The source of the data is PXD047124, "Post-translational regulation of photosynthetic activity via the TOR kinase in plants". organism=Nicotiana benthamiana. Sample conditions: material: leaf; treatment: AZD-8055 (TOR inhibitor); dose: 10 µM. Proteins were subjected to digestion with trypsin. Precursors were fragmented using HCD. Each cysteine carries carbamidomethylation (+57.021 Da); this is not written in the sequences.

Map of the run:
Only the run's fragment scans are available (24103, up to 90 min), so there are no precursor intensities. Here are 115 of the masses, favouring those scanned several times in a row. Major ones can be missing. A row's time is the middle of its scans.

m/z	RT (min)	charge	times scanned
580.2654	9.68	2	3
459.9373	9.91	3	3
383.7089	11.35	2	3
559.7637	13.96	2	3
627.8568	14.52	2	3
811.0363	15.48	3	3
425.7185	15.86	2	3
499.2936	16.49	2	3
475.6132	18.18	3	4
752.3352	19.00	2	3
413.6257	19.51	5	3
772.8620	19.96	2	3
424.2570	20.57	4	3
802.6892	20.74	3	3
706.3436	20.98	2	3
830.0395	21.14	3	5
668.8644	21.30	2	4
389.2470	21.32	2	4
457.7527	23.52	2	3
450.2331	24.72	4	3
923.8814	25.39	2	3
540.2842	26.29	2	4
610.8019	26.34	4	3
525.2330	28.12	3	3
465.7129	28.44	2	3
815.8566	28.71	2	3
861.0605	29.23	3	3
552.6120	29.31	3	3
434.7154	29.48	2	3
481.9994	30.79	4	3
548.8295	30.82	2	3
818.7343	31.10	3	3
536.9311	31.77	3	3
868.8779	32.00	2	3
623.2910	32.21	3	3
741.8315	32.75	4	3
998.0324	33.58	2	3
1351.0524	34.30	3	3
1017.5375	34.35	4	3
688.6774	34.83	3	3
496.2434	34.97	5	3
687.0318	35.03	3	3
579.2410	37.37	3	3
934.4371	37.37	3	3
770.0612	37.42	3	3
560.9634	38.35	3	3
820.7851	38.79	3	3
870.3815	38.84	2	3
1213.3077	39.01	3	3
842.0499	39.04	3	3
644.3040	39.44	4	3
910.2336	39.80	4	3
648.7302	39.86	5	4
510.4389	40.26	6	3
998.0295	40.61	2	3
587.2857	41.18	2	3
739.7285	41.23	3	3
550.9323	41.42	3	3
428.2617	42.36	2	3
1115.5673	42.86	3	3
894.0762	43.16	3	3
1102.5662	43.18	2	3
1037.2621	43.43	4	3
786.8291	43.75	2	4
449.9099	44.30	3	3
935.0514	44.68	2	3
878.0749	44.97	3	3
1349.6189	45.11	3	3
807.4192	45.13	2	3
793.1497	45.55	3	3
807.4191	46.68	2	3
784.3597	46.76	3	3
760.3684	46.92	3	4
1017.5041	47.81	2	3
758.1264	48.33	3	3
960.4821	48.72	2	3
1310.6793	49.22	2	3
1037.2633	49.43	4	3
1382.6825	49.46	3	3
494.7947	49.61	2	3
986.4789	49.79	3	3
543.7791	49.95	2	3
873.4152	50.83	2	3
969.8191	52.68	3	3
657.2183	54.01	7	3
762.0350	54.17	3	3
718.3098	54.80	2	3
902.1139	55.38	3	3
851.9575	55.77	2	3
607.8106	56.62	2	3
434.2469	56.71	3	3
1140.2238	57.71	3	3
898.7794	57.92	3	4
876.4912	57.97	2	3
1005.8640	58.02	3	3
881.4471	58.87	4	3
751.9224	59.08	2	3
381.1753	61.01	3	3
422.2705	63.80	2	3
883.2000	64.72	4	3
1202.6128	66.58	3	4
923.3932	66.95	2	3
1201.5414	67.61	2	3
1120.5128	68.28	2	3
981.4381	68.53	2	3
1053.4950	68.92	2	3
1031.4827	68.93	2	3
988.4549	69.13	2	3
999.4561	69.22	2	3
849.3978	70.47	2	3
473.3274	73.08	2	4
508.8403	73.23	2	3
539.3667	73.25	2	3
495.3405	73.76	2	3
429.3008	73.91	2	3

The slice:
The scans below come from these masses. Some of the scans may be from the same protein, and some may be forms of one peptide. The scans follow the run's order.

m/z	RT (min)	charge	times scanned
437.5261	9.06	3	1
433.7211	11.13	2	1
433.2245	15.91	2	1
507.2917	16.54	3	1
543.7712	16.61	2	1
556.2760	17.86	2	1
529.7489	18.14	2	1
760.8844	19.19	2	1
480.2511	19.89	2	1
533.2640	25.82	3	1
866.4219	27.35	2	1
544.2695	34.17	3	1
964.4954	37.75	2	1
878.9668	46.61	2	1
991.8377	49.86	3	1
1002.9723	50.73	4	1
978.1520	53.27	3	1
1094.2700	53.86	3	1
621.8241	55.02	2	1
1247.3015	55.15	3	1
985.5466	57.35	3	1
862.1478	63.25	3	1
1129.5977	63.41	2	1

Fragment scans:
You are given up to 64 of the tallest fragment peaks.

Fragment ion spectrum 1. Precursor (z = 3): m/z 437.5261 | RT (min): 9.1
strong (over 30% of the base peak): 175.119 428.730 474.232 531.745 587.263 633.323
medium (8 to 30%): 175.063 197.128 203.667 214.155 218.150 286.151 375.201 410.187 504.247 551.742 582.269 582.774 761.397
Call: M[+15.9949]TDTRADEAER 0.99
Fragment annotation:
y8^2	474.232
y9^2	531.745
y1	175.119
y3	375.201
y4	504.247
y2-H2O	286.151
y10^2 13C	582.774
y10^2	582.269

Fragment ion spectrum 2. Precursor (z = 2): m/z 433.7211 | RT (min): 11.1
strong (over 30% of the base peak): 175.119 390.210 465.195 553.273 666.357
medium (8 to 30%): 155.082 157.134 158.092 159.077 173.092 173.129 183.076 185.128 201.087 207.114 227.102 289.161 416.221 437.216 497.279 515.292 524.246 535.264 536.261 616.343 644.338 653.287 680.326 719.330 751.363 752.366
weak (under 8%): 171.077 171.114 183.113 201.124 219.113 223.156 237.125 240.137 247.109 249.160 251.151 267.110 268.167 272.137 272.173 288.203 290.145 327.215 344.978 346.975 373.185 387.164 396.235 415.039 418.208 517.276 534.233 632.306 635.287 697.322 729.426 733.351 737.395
Call: EAIYTNR 0.99
Fragment annotation:
y4	553.273
y3	390.210
y1	175.119
y5	666.357
a2	173.092
internal-AI-CO	157.134
b2	201.087
y4-H2O	535.264
y1-NH3	158.092
b2-H2O	183.076
y2	289.161
internal-AI	185.128
y2-NH3	272.137
y6	737.395
y3-NH3	373.185

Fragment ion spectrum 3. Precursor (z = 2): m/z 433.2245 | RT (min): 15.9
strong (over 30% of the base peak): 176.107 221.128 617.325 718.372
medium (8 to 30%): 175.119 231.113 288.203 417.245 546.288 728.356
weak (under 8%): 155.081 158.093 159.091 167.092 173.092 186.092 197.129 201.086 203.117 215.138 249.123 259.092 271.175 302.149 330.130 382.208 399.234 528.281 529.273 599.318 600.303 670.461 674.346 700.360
Call: FTAEELR 0.99
Fragment annotation:
y5	617.325
y6	718.372
a2	221.128
y4	546.288
y2	288.203
b2-H2O	231.113
y1	175.119
y3	417.245
b2	249.123
y2-NH3	271.175
internal-AEE	330.130
internal-AE	201.086
y1-NH3	158.093
internal-TA	173.092
y6-H2O	700.360
y5-NH3	600.303
internal-TA-H2O	155.081
y4-H2O	528.281
b3-H2O	302.149
y5-H2O	599.318
y3-H2O	399.234
internal-EE	259.092

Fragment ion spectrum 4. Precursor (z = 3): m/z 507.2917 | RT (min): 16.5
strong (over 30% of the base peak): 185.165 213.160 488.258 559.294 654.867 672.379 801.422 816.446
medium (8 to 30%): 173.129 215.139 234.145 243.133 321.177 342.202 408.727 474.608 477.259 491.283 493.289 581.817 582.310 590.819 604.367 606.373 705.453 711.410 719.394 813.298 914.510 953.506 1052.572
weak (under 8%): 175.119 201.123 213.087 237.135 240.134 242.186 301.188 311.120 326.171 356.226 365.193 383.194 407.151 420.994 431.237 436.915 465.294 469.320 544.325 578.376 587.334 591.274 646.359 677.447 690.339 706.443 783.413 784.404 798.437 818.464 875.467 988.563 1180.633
Call: unidentified

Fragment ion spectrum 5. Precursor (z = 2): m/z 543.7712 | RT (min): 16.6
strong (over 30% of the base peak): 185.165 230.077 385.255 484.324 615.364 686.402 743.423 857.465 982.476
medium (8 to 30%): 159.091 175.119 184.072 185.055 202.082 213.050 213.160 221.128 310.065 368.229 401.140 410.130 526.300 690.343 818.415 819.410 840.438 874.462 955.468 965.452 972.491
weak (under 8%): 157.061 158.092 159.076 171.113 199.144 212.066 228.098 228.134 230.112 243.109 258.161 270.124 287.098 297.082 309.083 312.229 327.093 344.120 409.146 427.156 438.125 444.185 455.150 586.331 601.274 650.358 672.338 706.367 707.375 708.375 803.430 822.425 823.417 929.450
Call: NDNGAMVPLR 0.70; NDNGAMVPIR 0.30
Mass alone cannot separate the I and L versions.
Fragment annotation, assuming the first:
y3	385.255
y5	615.364
y7	743.423
y8	857.465
y4	484.324
b2	230.077
y6	686.402
y1	175.119
y3-NH3	368.229
a2	202.082
y8-NH3	840.438
b2-NH3	213.050
y9	972.491
y9-NH3	955.468
b4	401.140
b3-NH3	327.093
b5-NH3	455.150
b2-H2O	212.066
internal-NGA	243.109
b3	344.120
internal-DNG	287.098
y1-NH3	158.092

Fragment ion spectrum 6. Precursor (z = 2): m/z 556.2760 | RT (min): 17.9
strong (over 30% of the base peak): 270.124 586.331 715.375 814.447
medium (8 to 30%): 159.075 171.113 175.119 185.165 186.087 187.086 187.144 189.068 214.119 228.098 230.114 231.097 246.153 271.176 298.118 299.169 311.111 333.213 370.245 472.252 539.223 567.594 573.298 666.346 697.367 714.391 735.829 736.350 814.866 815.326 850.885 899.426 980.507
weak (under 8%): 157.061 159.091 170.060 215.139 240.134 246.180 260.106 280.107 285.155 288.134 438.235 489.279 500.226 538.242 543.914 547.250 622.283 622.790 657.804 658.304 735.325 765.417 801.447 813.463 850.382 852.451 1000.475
Call: MGASVDIYQK 0.90
Fragment annotation:
b2	189.068
y9	980.507
y5	666.346
y7	852.451
y3	438.235
b3	260.106
y6	765.417

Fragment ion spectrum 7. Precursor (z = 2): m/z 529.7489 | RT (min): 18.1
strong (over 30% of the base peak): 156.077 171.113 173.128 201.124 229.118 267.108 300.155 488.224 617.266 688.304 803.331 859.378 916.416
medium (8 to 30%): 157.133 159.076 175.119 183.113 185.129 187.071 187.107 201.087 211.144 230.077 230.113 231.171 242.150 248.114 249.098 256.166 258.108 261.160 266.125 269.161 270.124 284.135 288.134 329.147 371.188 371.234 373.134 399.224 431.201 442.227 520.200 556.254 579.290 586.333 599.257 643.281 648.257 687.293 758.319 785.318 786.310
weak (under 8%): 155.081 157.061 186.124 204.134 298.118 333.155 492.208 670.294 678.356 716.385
Call: AALDAEGFQH 0.99
Fragment annotation:
y7	803.331
y1	156.077
internal-ALD	300.155
y6	688.304
y4	488.224
internal-LD	229.118
internal-LD-CO	201.124
y8	916.416
y2-NH3	267.108
y5	617.266
y2	284.135
internal-AL-CO	157.133
y5-H2O	599.257
y2-H2O	266.125
internal-AEG	258.108
internal-AL	185.129
internal-AE	201.087
b4	371.188
internal-DA-CO	159.076
y7-H2O	785.318
internal-DA	187.071
b3	256.166
y7-NH3	786.310
y3	431.201
internal-DAEG	373.134
b5	442.227
internal-GFQ	333.155
y6-H2O	670.294

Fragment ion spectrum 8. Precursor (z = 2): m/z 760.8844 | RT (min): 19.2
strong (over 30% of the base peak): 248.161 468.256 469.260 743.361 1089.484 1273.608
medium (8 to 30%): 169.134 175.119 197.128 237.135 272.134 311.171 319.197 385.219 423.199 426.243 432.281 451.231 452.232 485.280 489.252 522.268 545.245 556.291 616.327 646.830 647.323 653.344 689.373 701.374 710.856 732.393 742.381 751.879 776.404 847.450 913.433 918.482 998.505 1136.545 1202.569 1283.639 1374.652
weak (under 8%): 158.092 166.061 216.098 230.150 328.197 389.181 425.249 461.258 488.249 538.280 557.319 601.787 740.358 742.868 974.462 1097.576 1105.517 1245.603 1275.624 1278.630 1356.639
Call: no reliable match

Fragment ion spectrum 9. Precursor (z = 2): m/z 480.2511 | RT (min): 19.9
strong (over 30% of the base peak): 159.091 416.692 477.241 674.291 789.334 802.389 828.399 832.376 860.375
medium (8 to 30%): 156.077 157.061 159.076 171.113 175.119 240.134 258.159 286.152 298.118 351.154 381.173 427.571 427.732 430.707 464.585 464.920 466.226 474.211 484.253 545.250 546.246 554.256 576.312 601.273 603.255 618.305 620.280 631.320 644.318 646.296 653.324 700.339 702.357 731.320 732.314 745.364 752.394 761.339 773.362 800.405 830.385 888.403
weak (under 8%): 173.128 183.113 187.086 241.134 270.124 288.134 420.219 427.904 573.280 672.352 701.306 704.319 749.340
Call: GTVAFSAGLH 0.85; something unlisted 0.15
Fragment annotation:
y1	156.077
b3-H2O	240.134
y7	702.357
y6	631.320
y5	484.253
b2	159.076

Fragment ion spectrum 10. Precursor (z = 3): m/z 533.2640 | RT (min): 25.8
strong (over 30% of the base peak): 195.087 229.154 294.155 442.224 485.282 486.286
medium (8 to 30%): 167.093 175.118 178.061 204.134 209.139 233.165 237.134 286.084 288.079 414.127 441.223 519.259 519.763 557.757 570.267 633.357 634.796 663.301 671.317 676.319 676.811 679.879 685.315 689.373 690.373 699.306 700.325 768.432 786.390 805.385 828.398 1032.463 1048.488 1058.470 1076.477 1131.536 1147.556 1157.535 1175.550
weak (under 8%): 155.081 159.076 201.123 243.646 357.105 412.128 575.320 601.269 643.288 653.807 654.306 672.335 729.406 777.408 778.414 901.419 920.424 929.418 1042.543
Call: GHVFEEMQRPGTPL 0.99
Fragment annotation:
b2	195.087
y2	229.154
b3	294.155
b6	699.306
a2	167.093
b12-H2O^2	676.319
b12^2	685.315
b12-NH3^2	676.811
b9^2	557.757
b11^2	634.796
b5	570.267
a6	671.317
b4	441.223
y7	768.432

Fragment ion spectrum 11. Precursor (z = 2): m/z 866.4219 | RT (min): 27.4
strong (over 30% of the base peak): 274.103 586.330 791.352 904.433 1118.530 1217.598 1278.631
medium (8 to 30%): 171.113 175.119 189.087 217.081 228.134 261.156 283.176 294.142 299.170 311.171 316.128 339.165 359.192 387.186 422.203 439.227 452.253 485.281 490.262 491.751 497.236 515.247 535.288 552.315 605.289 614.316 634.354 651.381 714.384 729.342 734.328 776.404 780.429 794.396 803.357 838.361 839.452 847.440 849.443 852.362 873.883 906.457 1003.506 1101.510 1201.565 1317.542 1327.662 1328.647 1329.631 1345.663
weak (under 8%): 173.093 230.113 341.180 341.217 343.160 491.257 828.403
Call: SEGLQVDVLGEDTQNK 0.99
Fragment annotation:
y10	1118.530
b3	274.103
y7	791.352
y11	1217.598
y8	904.433
y9	1003.506
a4	359.192
y12	1345.663
b2	217.081
y4	490.262
internal-GLQ	299.170
y12-NH3	1328.647
b4	387.186
y5	605.289
b5	515.247
y12-H2O	1327.662
a2	189.087
b5-H2O	497.236
internal-GL	171.113
y2	261.156
y10-NH3	1101.510
b7	729.342
internal-QV	228.134
b6	614.316
y6	734.328
b8	828.403
internal-QVD	343.160
internal-TQ	230.113
internal-LQV	341.217

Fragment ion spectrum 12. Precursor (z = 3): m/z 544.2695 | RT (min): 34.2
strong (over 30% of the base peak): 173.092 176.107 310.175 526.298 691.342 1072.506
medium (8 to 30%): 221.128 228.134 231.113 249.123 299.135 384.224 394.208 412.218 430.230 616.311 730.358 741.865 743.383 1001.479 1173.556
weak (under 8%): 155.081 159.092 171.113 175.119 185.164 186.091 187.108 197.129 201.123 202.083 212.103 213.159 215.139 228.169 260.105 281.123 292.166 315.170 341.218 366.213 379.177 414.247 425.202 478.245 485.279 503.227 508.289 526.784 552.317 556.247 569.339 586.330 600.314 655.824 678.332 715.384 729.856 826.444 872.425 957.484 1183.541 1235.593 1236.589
Call: FTAEELRNIMDYK via the M+1 peak 0.99
Fragment annotation:
y2	310.175
a2	221.128
y12^2	741.865
b2-H2O	231.113
b2	249.123
y10^2	655.824
y3	425.202
a3	292.166
y8^2	526.784
y4	556.247

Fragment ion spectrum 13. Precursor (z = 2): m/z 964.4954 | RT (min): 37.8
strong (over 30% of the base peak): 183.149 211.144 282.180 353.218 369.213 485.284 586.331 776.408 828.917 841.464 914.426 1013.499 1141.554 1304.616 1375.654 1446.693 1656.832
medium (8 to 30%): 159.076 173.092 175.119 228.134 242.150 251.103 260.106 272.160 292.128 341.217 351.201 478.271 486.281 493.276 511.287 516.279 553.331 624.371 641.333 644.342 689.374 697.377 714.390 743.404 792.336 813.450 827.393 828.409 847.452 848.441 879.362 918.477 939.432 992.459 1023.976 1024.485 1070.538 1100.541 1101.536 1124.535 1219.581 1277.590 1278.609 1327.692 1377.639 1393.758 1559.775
Call: SALPIAAYQVSGEYSMIK 0.99
Fragment annotation:
y11	1304.616
y13	1446.693
y8	914.426
y12	1375.654
internal-LP-CO	183.149
y10	1141.554
internal-ALP	282.180
y9	1013.499
y15	1656.832
internal-LP	211.144
internal-PIAA	353.218
y15^2	828.917
b4	369.213
y7	827.393
y10-NH3	1124.535
internal-PIAAYQ	644.342
y5	641.333
b3	272.160
y4	478.271
b2	159.076
y14	1559.775
internal-QV	228.134
internal-PIAAY	516.279
a4	341.217
b4-H2O	351.201
internal-YQ	292.128
b6	553.331
internal-YS	251.103
b7	624.371

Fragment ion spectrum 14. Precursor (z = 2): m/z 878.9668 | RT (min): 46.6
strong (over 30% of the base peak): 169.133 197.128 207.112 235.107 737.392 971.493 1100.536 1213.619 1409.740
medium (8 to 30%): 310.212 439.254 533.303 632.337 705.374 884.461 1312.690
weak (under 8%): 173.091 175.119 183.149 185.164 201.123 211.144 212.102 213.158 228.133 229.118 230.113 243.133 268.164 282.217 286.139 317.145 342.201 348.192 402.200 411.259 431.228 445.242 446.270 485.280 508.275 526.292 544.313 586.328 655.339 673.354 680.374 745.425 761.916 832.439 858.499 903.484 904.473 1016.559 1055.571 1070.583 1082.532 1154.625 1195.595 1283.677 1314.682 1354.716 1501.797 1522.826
Call: AYLPVIESFGFSGTLR 0.99
Fragment annotation:
y13	1409.740
y10	1100.536
y11	1213.619
y9	971.493
b2	235.107
internal-PV	197.128
a2	207.112
internal-PV-CO	169.133
y7	737.392
y8	884.461
y13^2	705.374
internal-LPV	310.212
y12	1312.690
internal-PVIE	439.254
y5	533.303
b3	348.192
y1	175.119
y6	680.374
internal-LP	211.144
b5	544.313
y14^2	761.916
y10-H2O	1082.532
internal-VIE	342.201
internal-IE	243.133
internal-PVIESF	673.354
b4	445.242
internal-VI-CO	185.164
y4	446.270
internal-VI	213.158
y14	1522.826
internal-LP-CO	183.149

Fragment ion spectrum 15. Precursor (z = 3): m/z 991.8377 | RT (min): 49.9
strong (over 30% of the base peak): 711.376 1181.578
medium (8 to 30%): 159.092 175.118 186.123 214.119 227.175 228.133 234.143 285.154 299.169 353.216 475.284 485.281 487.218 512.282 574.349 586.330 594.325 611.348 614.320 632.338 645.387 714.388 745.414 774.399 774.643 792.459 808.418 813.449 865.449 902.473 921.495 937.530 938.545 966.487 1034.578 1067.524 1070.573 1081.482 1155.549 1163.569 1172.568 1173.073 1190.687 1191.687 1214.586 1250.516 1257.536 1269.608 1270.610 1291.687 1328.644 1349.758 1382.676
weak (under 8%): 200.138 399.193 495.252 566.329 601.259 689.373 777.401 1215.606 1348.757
Call: NVANLVPPYENGPSETNAALEFAVNTLK via the M+1 peak 0.85; something unlisted 0.15
Fragment annotation:
y22^2	1181.578
b5	512.282
b6	611.348
y22-NH3^2	1173.073
b6-NH3	594.325
y7	792.459
y8	921.495
internal-PPYE	487.218
y22-H2O^2	1172.568
b2	214.119
y9	1034.578
y6	645.387
y4	475.284
b3	285.154
y5	574.349
internal-ANL	299.169
a2	186.123
b4	399.193
b5-NH3	495.252
internal-PPYEN	601.259

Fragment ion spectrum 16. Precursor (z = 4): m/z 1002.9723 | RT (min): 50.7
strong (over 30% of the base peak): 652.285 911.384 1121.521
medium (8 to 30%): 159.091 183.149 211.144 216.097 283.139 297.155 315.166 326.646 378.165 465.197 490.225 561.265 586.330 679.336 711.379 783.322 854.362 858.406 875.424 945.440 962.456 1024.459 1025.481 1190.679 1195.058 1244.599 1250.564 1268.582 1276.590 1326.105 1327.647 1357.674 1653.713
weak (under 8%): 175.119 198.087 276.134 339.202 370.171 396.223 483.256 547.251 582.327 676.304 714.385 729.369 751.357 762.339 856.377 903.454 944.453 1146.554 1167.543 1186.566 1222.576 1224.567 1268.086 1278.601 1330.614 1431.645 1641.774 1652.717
Call: AAFQETNISPANLVYPLFIHEGEEDTPIGAMPGCYR via the M+1 peak 0.80; AAFQETNISPAN[+0.9840]LVYPLFIHEGEEDTPIGAMPGCYR 0.10
Deamidation and a 13C precursor both add about 1 Da.
Fragment annotation, assuming the first:
y5	652.285
y8	911.384
y10	1121.521
b8	875.424
y21^2	1195.058
y22^2	1276.590
y10^2	561.265
b9	962.456
y6	783.322
internal-PL-CO	183.149
internal-PAN	283.139
b12	1244.599
y7	854.362
y5^2	326.646
internal-TN	216.097
internal-NIS	315.166
internal-PL	211.144
y9	1024.459
b13	1357.674
y23^2	1326.105
internal-NIS-H2O	297.155
b24-NH3^2	1327.647
b9-H2O	944.453
y11	1222.576
b5	547.251
internal-SPAN	370.171
internal-PIGA	339.202
internal-PANL	396.223
b7	762.339
internal-FQ	276.134
internal-TN-H2O	198.087
y1	175.119

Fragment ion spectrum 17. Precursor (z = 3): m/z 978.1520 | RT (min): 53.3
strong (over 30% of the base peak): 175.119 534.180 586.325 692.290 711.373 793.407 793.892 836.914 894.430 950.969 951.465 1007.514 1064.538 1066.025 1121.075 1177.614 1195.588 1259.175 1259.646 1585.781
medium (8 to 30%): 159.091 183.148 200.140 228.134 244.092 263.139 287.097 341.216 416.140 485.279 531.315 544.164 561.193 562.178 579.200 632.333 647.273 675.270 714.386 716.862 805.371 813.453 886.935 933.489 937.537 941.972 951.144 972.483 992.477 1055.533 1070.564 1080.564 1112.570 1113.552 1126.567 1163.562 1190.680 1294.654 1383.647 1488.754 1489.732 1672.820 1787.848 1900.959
Call: NGN[+0.9840]EYLINLIDSPGHVDFSSEVTAALR 0.50; N[+0.9840]GNEYLINLIDSPGHVDFSSEVTAALR 0.45
The site of the modification is ambiguous.
Fragment annotation, assuming the first:
y21^2	1121.075
y20^2	1064.538
y22^2	1177.614
y18^2 13C	951.465
y16^2	836.914
y11	1195.588
y15	1585.781
y15^2	793.407
y18^2	950.969
y1	175.119
y17^2	894.430
y19^2	1007.514
b6	692.290
y12	1294.654
b3	287.097
b4	416.140
y10	1080.564
y9	933.489
internal-LIN	341.216
b5-NH3	562.178
internal-IN	228.134
b5	579.200
y14	1488.754
y17	1787.848
b7	805.371
b5-H2O	561.193
y21-NH3^2	1112.570
y16	1672.820
b6-NH3	675.270
y20-H2O^2	1055.533
internal-IN-CO	200.140
parent-NH3^3	972.483
y5	531.315
y18-H2O^2	941.972
y18	1900.959

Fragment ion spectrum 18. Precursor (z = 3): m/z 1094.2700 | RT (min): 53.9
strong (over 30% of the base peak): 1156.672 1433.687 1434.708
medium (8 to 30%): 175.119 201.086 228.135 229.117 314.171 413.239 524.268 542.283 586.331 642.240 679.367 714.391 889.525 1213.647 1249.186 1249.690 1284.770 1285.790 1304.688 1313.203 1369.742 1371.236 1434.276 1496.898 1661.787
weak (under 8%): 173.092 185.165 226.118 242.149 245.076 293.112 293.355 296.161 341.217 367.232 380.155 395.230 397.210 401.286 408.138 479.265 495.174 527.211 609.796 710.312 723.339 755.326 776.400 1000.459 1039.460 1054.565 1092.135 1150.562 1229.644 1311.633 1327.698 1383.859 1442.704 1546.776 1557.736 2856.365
Call: EALVELQADESEGADILLVKPGLPYLDIIR via the M+1 peak 0.90
Fragment annotation:
y10	1156.672
y23^2 13C	1249.690
b3	314.171
y24^2	1313.203
y22^2	1213.647
y24-NH3^2	1304.688
y11	1284.770
b2	201.086
y26^2	1434.276
y25^2	1369.742
y1	175.119
b5-H2O	524.268
b4	413.239
y23^2	1249.186
y13	1496.898
y7	889.525
b5	542.283
a2	173.092
b4-H2O	395.230
y3	401.286
b3-H2O	296.161

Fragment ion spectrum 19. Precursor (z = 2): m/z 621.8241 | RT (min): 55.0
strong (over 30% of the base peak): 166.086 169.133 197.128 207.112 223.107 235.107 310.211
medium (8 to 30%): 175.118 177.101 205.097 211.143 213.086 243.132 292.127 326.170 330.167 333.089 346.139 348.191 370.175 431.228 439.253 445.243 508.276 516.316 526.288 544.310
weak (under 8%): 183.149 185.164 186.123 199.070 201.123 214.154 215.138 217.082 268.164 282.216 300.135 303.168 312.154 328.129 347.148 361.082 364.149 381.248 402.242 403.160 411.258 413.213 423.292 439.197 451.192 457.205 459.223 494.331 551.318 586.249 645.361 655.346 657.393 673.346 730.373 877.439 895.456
Relative to scan 14, this peptide measures about 514.29 Da lighter. Recurring here: that scan's b2, b3, b4 and b5. Moved by the same mass: that scan's y6 to 166.086 (y1 here), y7 to 223.107 (y2 here), y8 to 370.175 (y3 here), y9 to 457.205 (y4 here), y10 to 586.249 (y5 here).
Call: AYLPVIESFGF 0.99
Fragment annotation:
b2	235.107
a2	207.112
y1	166.086
y2	223.107
internal-PV	197.128
internal-LPV	310.211
internal-PV-CO	169.133
internal-PVIE	439.253
internal-ESF-H2O	346.139
b5	544.310
b3	348.191
y3	370.175
internal-PVIES	526.288
internal-IE	243.132
y2-H2O	205.097
a5	516.316
internal-SFG	292.127
b4	445.243
internal-LP	211.143
internal-IES	330.167
internal-IES-H2O	312.154
y8	895.456
internal-ES	217.082
internal-ESF	364.149
internal-IE-CO	215.138
y5	586.249
internal-ES-H2O	199.070
y4	457.205
y4-H2O	439.197
b6	657.393
y8-H2O	877.439
internal-LP-CO	183.149
internal-LPVI	423.292

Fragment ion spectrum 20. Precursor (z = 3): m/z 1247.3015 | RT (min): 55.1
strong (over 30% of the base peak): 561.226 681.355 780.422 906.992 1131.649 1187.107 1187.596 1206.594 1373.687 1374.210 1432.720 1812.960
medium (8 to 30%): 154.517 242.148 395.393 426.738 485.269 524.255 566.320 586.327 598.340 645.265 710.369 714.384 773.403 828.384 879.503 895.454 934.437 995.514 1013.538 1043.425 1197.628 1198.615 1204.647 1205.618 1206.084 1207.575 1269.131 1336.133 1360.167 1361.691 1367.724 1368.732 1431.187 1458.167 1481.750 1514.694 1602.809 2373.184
Call: VAGGPLGEVVDPLYPGGSFDPLGLADDPEAFAELKVK 0.90
Fragment annotation:
y10	1131.649
internal-PGGSFD	561.226
y23^2	1187.107
y17	1812.960
b8	681.355
y26^2	1373.687
y13	1432.720
y17^2	906.992
b9	780.422
y12	1361.691
b14 13C	1368.732
y23	2373.184
b14	1367.724
y15	1602.809
b10	879.503
b13	1204.647
y14^2	773.403
y10^2	566.320
internal-GLA	242.148

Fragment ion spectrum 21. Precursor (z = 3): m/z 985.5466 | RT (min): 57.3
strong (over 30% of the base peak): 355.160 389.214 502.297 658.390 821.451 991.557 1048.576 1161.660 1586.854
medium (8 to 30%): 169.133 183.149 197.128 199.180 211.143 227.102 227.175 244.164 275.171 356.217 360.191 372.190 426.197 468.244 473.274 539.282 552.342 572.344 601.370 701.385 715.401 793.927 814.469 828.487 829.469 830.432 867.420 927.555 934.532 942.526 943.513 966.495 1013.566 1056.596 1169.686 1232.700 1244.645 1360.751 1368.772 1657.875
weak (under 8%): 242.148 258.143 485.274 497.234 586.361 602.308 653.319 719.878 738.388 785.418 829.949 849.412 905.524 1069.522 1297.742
Call: LLEPVYLVEIQAPEQALGGIYGVLNQK 0.99
Fragment annotation:
y10	1048.576
y7	821.451
internal-PEQ	355.160
y15	1586.854
y11	1161.660
y6	658.390
y4	502.297
y9	991.557
y3	389.214
internal-QAPE	426.197
b2	227.175
b8	927.555
internal-PVYLVE	701.385
b9	1056.596
b6	715.401
a2	199.180
y12	1232.700
b7	828.487
internal-PVYL	473.274
b12	1368.772
internal-EP	227.102
internal-PVYLV	572.344
y15^2	793.927
internal-PV	197.128
internal-PVY	360.191
internal-PEQAL	539.282
internal-PV-CO	169.133
y8	934.532
b10	1169.686
b3	356.217
y16	1657.875
b5	552.342
y3-NH3	372.190
y5	601.370
y13	1360.751
y2	275.171
y2-NH3	258.143
y4-NH3	485.274
b11	1297.742
y15-NH3^2	785.418
internal-IQ	242.148

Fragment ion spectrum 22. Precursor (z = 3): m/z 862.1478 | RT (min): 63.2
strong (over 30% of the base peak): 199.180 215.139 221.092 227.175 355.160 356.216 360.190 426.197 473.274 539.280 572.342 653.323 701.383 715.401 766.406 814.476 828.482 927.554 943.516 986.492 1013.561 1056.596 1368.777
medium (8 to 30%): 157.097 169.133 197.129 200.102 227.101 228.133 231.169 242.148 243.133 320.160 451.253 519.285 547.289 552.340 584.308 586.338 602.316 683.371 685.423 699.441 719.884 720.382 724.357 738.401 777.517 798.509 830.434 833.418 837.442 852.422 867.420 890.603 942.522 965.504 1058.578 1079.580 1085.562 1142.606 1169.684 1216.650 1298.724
Against scan 21, the neutral mass is about 370.20 Da lighter. Recurring here: that scan's b3, b5, b6, b7, b8, b9, b10 and b12. Shifted by that mass: that scan's y5 to 231.169 (y2 here), y7 to 451.253 (y4 here), y15 to 1216.650 (y12 here).
Call: LLEPVYLVEIQAPEQALGGIYGVL 0.90
Fragment annotation:
b9	1056.596
b2	227.175
a2	199.180
b8	927.554
b7	828.482
internal-PVYLVE	701.383
b6	715.401
internal-PEQ	355.160
internal-QAPE	426.197
internal-PVYL	473.274
internal-PVYLV	572.342
internal-PVY	360.190
internal-PEQAL	539.280
b3	356.216
b12	1368.777
internal-ALG	242.148
y2	231.169
internal-YGV	320.160
b5	552.340
b10	1169.684
y12	1216.650
y4	451.253
internal-LGG	228.133

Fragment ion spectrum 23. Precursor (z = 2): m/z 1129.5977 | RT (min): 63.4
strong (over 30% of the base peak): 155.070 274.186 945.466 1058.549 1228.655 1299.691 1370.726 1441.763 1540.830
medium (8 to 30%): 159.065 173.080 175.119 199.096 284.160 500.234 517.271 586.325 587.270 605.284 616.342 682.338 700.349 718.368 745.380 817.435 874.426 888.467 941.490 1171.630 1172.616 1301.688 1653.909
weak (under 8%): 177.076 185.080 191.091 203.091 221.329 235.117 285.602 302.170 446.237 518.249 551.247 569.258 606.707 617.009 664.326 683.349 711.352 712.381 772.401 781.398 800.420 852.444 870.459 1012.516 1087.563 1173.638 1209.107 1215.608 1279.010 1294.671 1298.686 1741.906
Call: STLTDSLVAAAGIIAQ[+0.9840]EVAGDVR 0.99
Fragment annotation:
y15	1441.763
y12	1228.655
y13	1299.691
y14	1370.726
y16	1540.830
y2	274.186
y10	1058.549
y9	945.466
y7	745.380
y8	874.426
b7-H2O	700.349
y11	1171.630
y5	517.271
y1	175.119
b7	718.368
y11^2	586.325
b5-H2O	500.234
b9	888.467
y17	1653.909
b10-H2O	941.490
b6	605.284
b6-H2O	587.270
y6	616.342
b3-H2O	284.160
b8	817.435
b5	518.249
b12	1087.563
y15-H2O^2	712.381
b9-H2O	870.459
b18	1741.906
y4	446.237
b3	302.170

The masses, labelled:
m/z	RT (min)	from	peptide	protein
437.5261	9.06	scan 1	M[+15.9949]TDTRADEAER	Elongation factor 2 (A0A1U7YHJ7)
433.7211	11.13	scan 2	EAIYTNR	Signal recognition particle subunit SRP72 (A0A1S4CH48)
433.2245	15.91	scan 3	FTAEELR	Elongation factor 2 (A0A1U7YHJ7)
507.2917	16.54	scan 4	unassigned	-
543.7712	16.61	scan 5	NDNGAMVPLR (I or L uncertain)	S-adenosylmethionine synthase (A0A1U7W6T8) (or a close relative)
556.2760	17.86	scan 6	MGASVDIYQK	a variant or close relative of Signal recognition particle subunit SRP72 (A0A1S4CH48)
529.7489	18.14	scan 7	AALDAEGFQH	Delta-aminolevulinic acid dehydratase (A0A1U7X7J1)
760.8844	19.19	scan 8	unassigned	-
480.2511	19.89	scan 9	GTVAFSAGLH	Elongation factor 2 (A0A1U7YHJ7)
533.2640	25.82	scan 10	GHVFEEMQRPGTPL	Elongation factor 2 (A0A1U7YHJ7)
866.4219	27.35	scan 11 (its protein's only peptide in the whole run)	SEGLQVDVLGEDTQNK	5-amino-6-(5-phosphoribosylamino)uracil reductase (A0A1U7WHS6) (rests on one peptide)
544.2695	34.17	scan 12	FTAEELRNIMDYK via the M+1 peak	Elongation factor 2 (A0A1U7YHJ7)
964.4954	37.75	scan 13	SALPIAAYQVSGEYSMIK	Delta-aminolevulinic acid dehydratase (A0A1U7X7J1)
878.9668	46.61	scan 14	AYLPVIESFGFSGTLR	Elongation factor 2 (A0A1U7YHJ7)
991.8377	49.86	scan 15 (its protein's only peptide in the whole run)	NVANLVPPYENGPSETNAALEFAVNTLK via the M+1 peak	Carbonic anhydrase (A0A1U7Y033) (rests on one peptide)
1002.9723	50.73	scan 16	AAFQETNISPANLVYPLFIHEGEEDTPIGAMPGCYR via the M+1 peak (uncertain)	Delta-aminolevulinic acid dehydratase (A0A1U7X7J1)
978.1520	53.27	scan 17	NGN[+0.9840]EYLINLIDSPGHVDFSSEVTAALR (site uncertain)	Elongation factor 2 (A0A1U7YHJ7)
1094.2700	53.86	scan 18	EALVELQADESEGADILLVKPGLPYLDIIR via the M+1 peak	Delta-aminolevulinic acid dehydratase (A0A1U7X7J1)
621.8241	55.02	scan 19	AYLPVIESFGF	Elongation factor 2 (A0A1U7YHJ7)
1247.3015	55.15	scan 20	VAGGPLGEVVDPLYPGGSFDPLGLADDPEAFAELKVK	Lhcb1*7
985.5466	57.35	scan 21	LLEPVYLVEIQAPEQALGGIYGVLNQK	Elongation factor 2 (A0A1U7YHJ7)
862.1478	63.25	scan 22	LLEPVYLVEIQAPEQALGGIYGVL	Elongation factor 2 (A0A1U7YHJ7)
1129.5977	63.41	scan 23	STLTDSLVAAAGIIAQ[+0.9840]EVAGDVR	Elongation factor 2 (A0A1U7YHJ7)

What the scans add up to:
- Scans 1, 3, 9, 10, 12, 14, 17, 19, 21, 22 and 23: 11 peptides of Elongation factor 2 (LOC104247157, A0A1U7YHJ7, Nicotiana sylvestris). These scans cover residues 4-16, 33-66, 94-120, 207-216, 725-751, 753-766 and 771-786 of its 850 residues.
- Scans 2 and 6: 2 peptides of Signal recognition particle subunit SRP72 (LOC107818904, A0A1S4CH48, Nicotiana tabacum) or of its close relatives.
- Scans 7, 13, 16 and 18: 4 peptides of Delta-aminolevulinic acid dehydratase (LOC104235927, A0A1U7X7J1, Nicotiana sylvestris). These scans cover residues 119-154, 280-289, 332-361 and 367-384 of its 430 residues.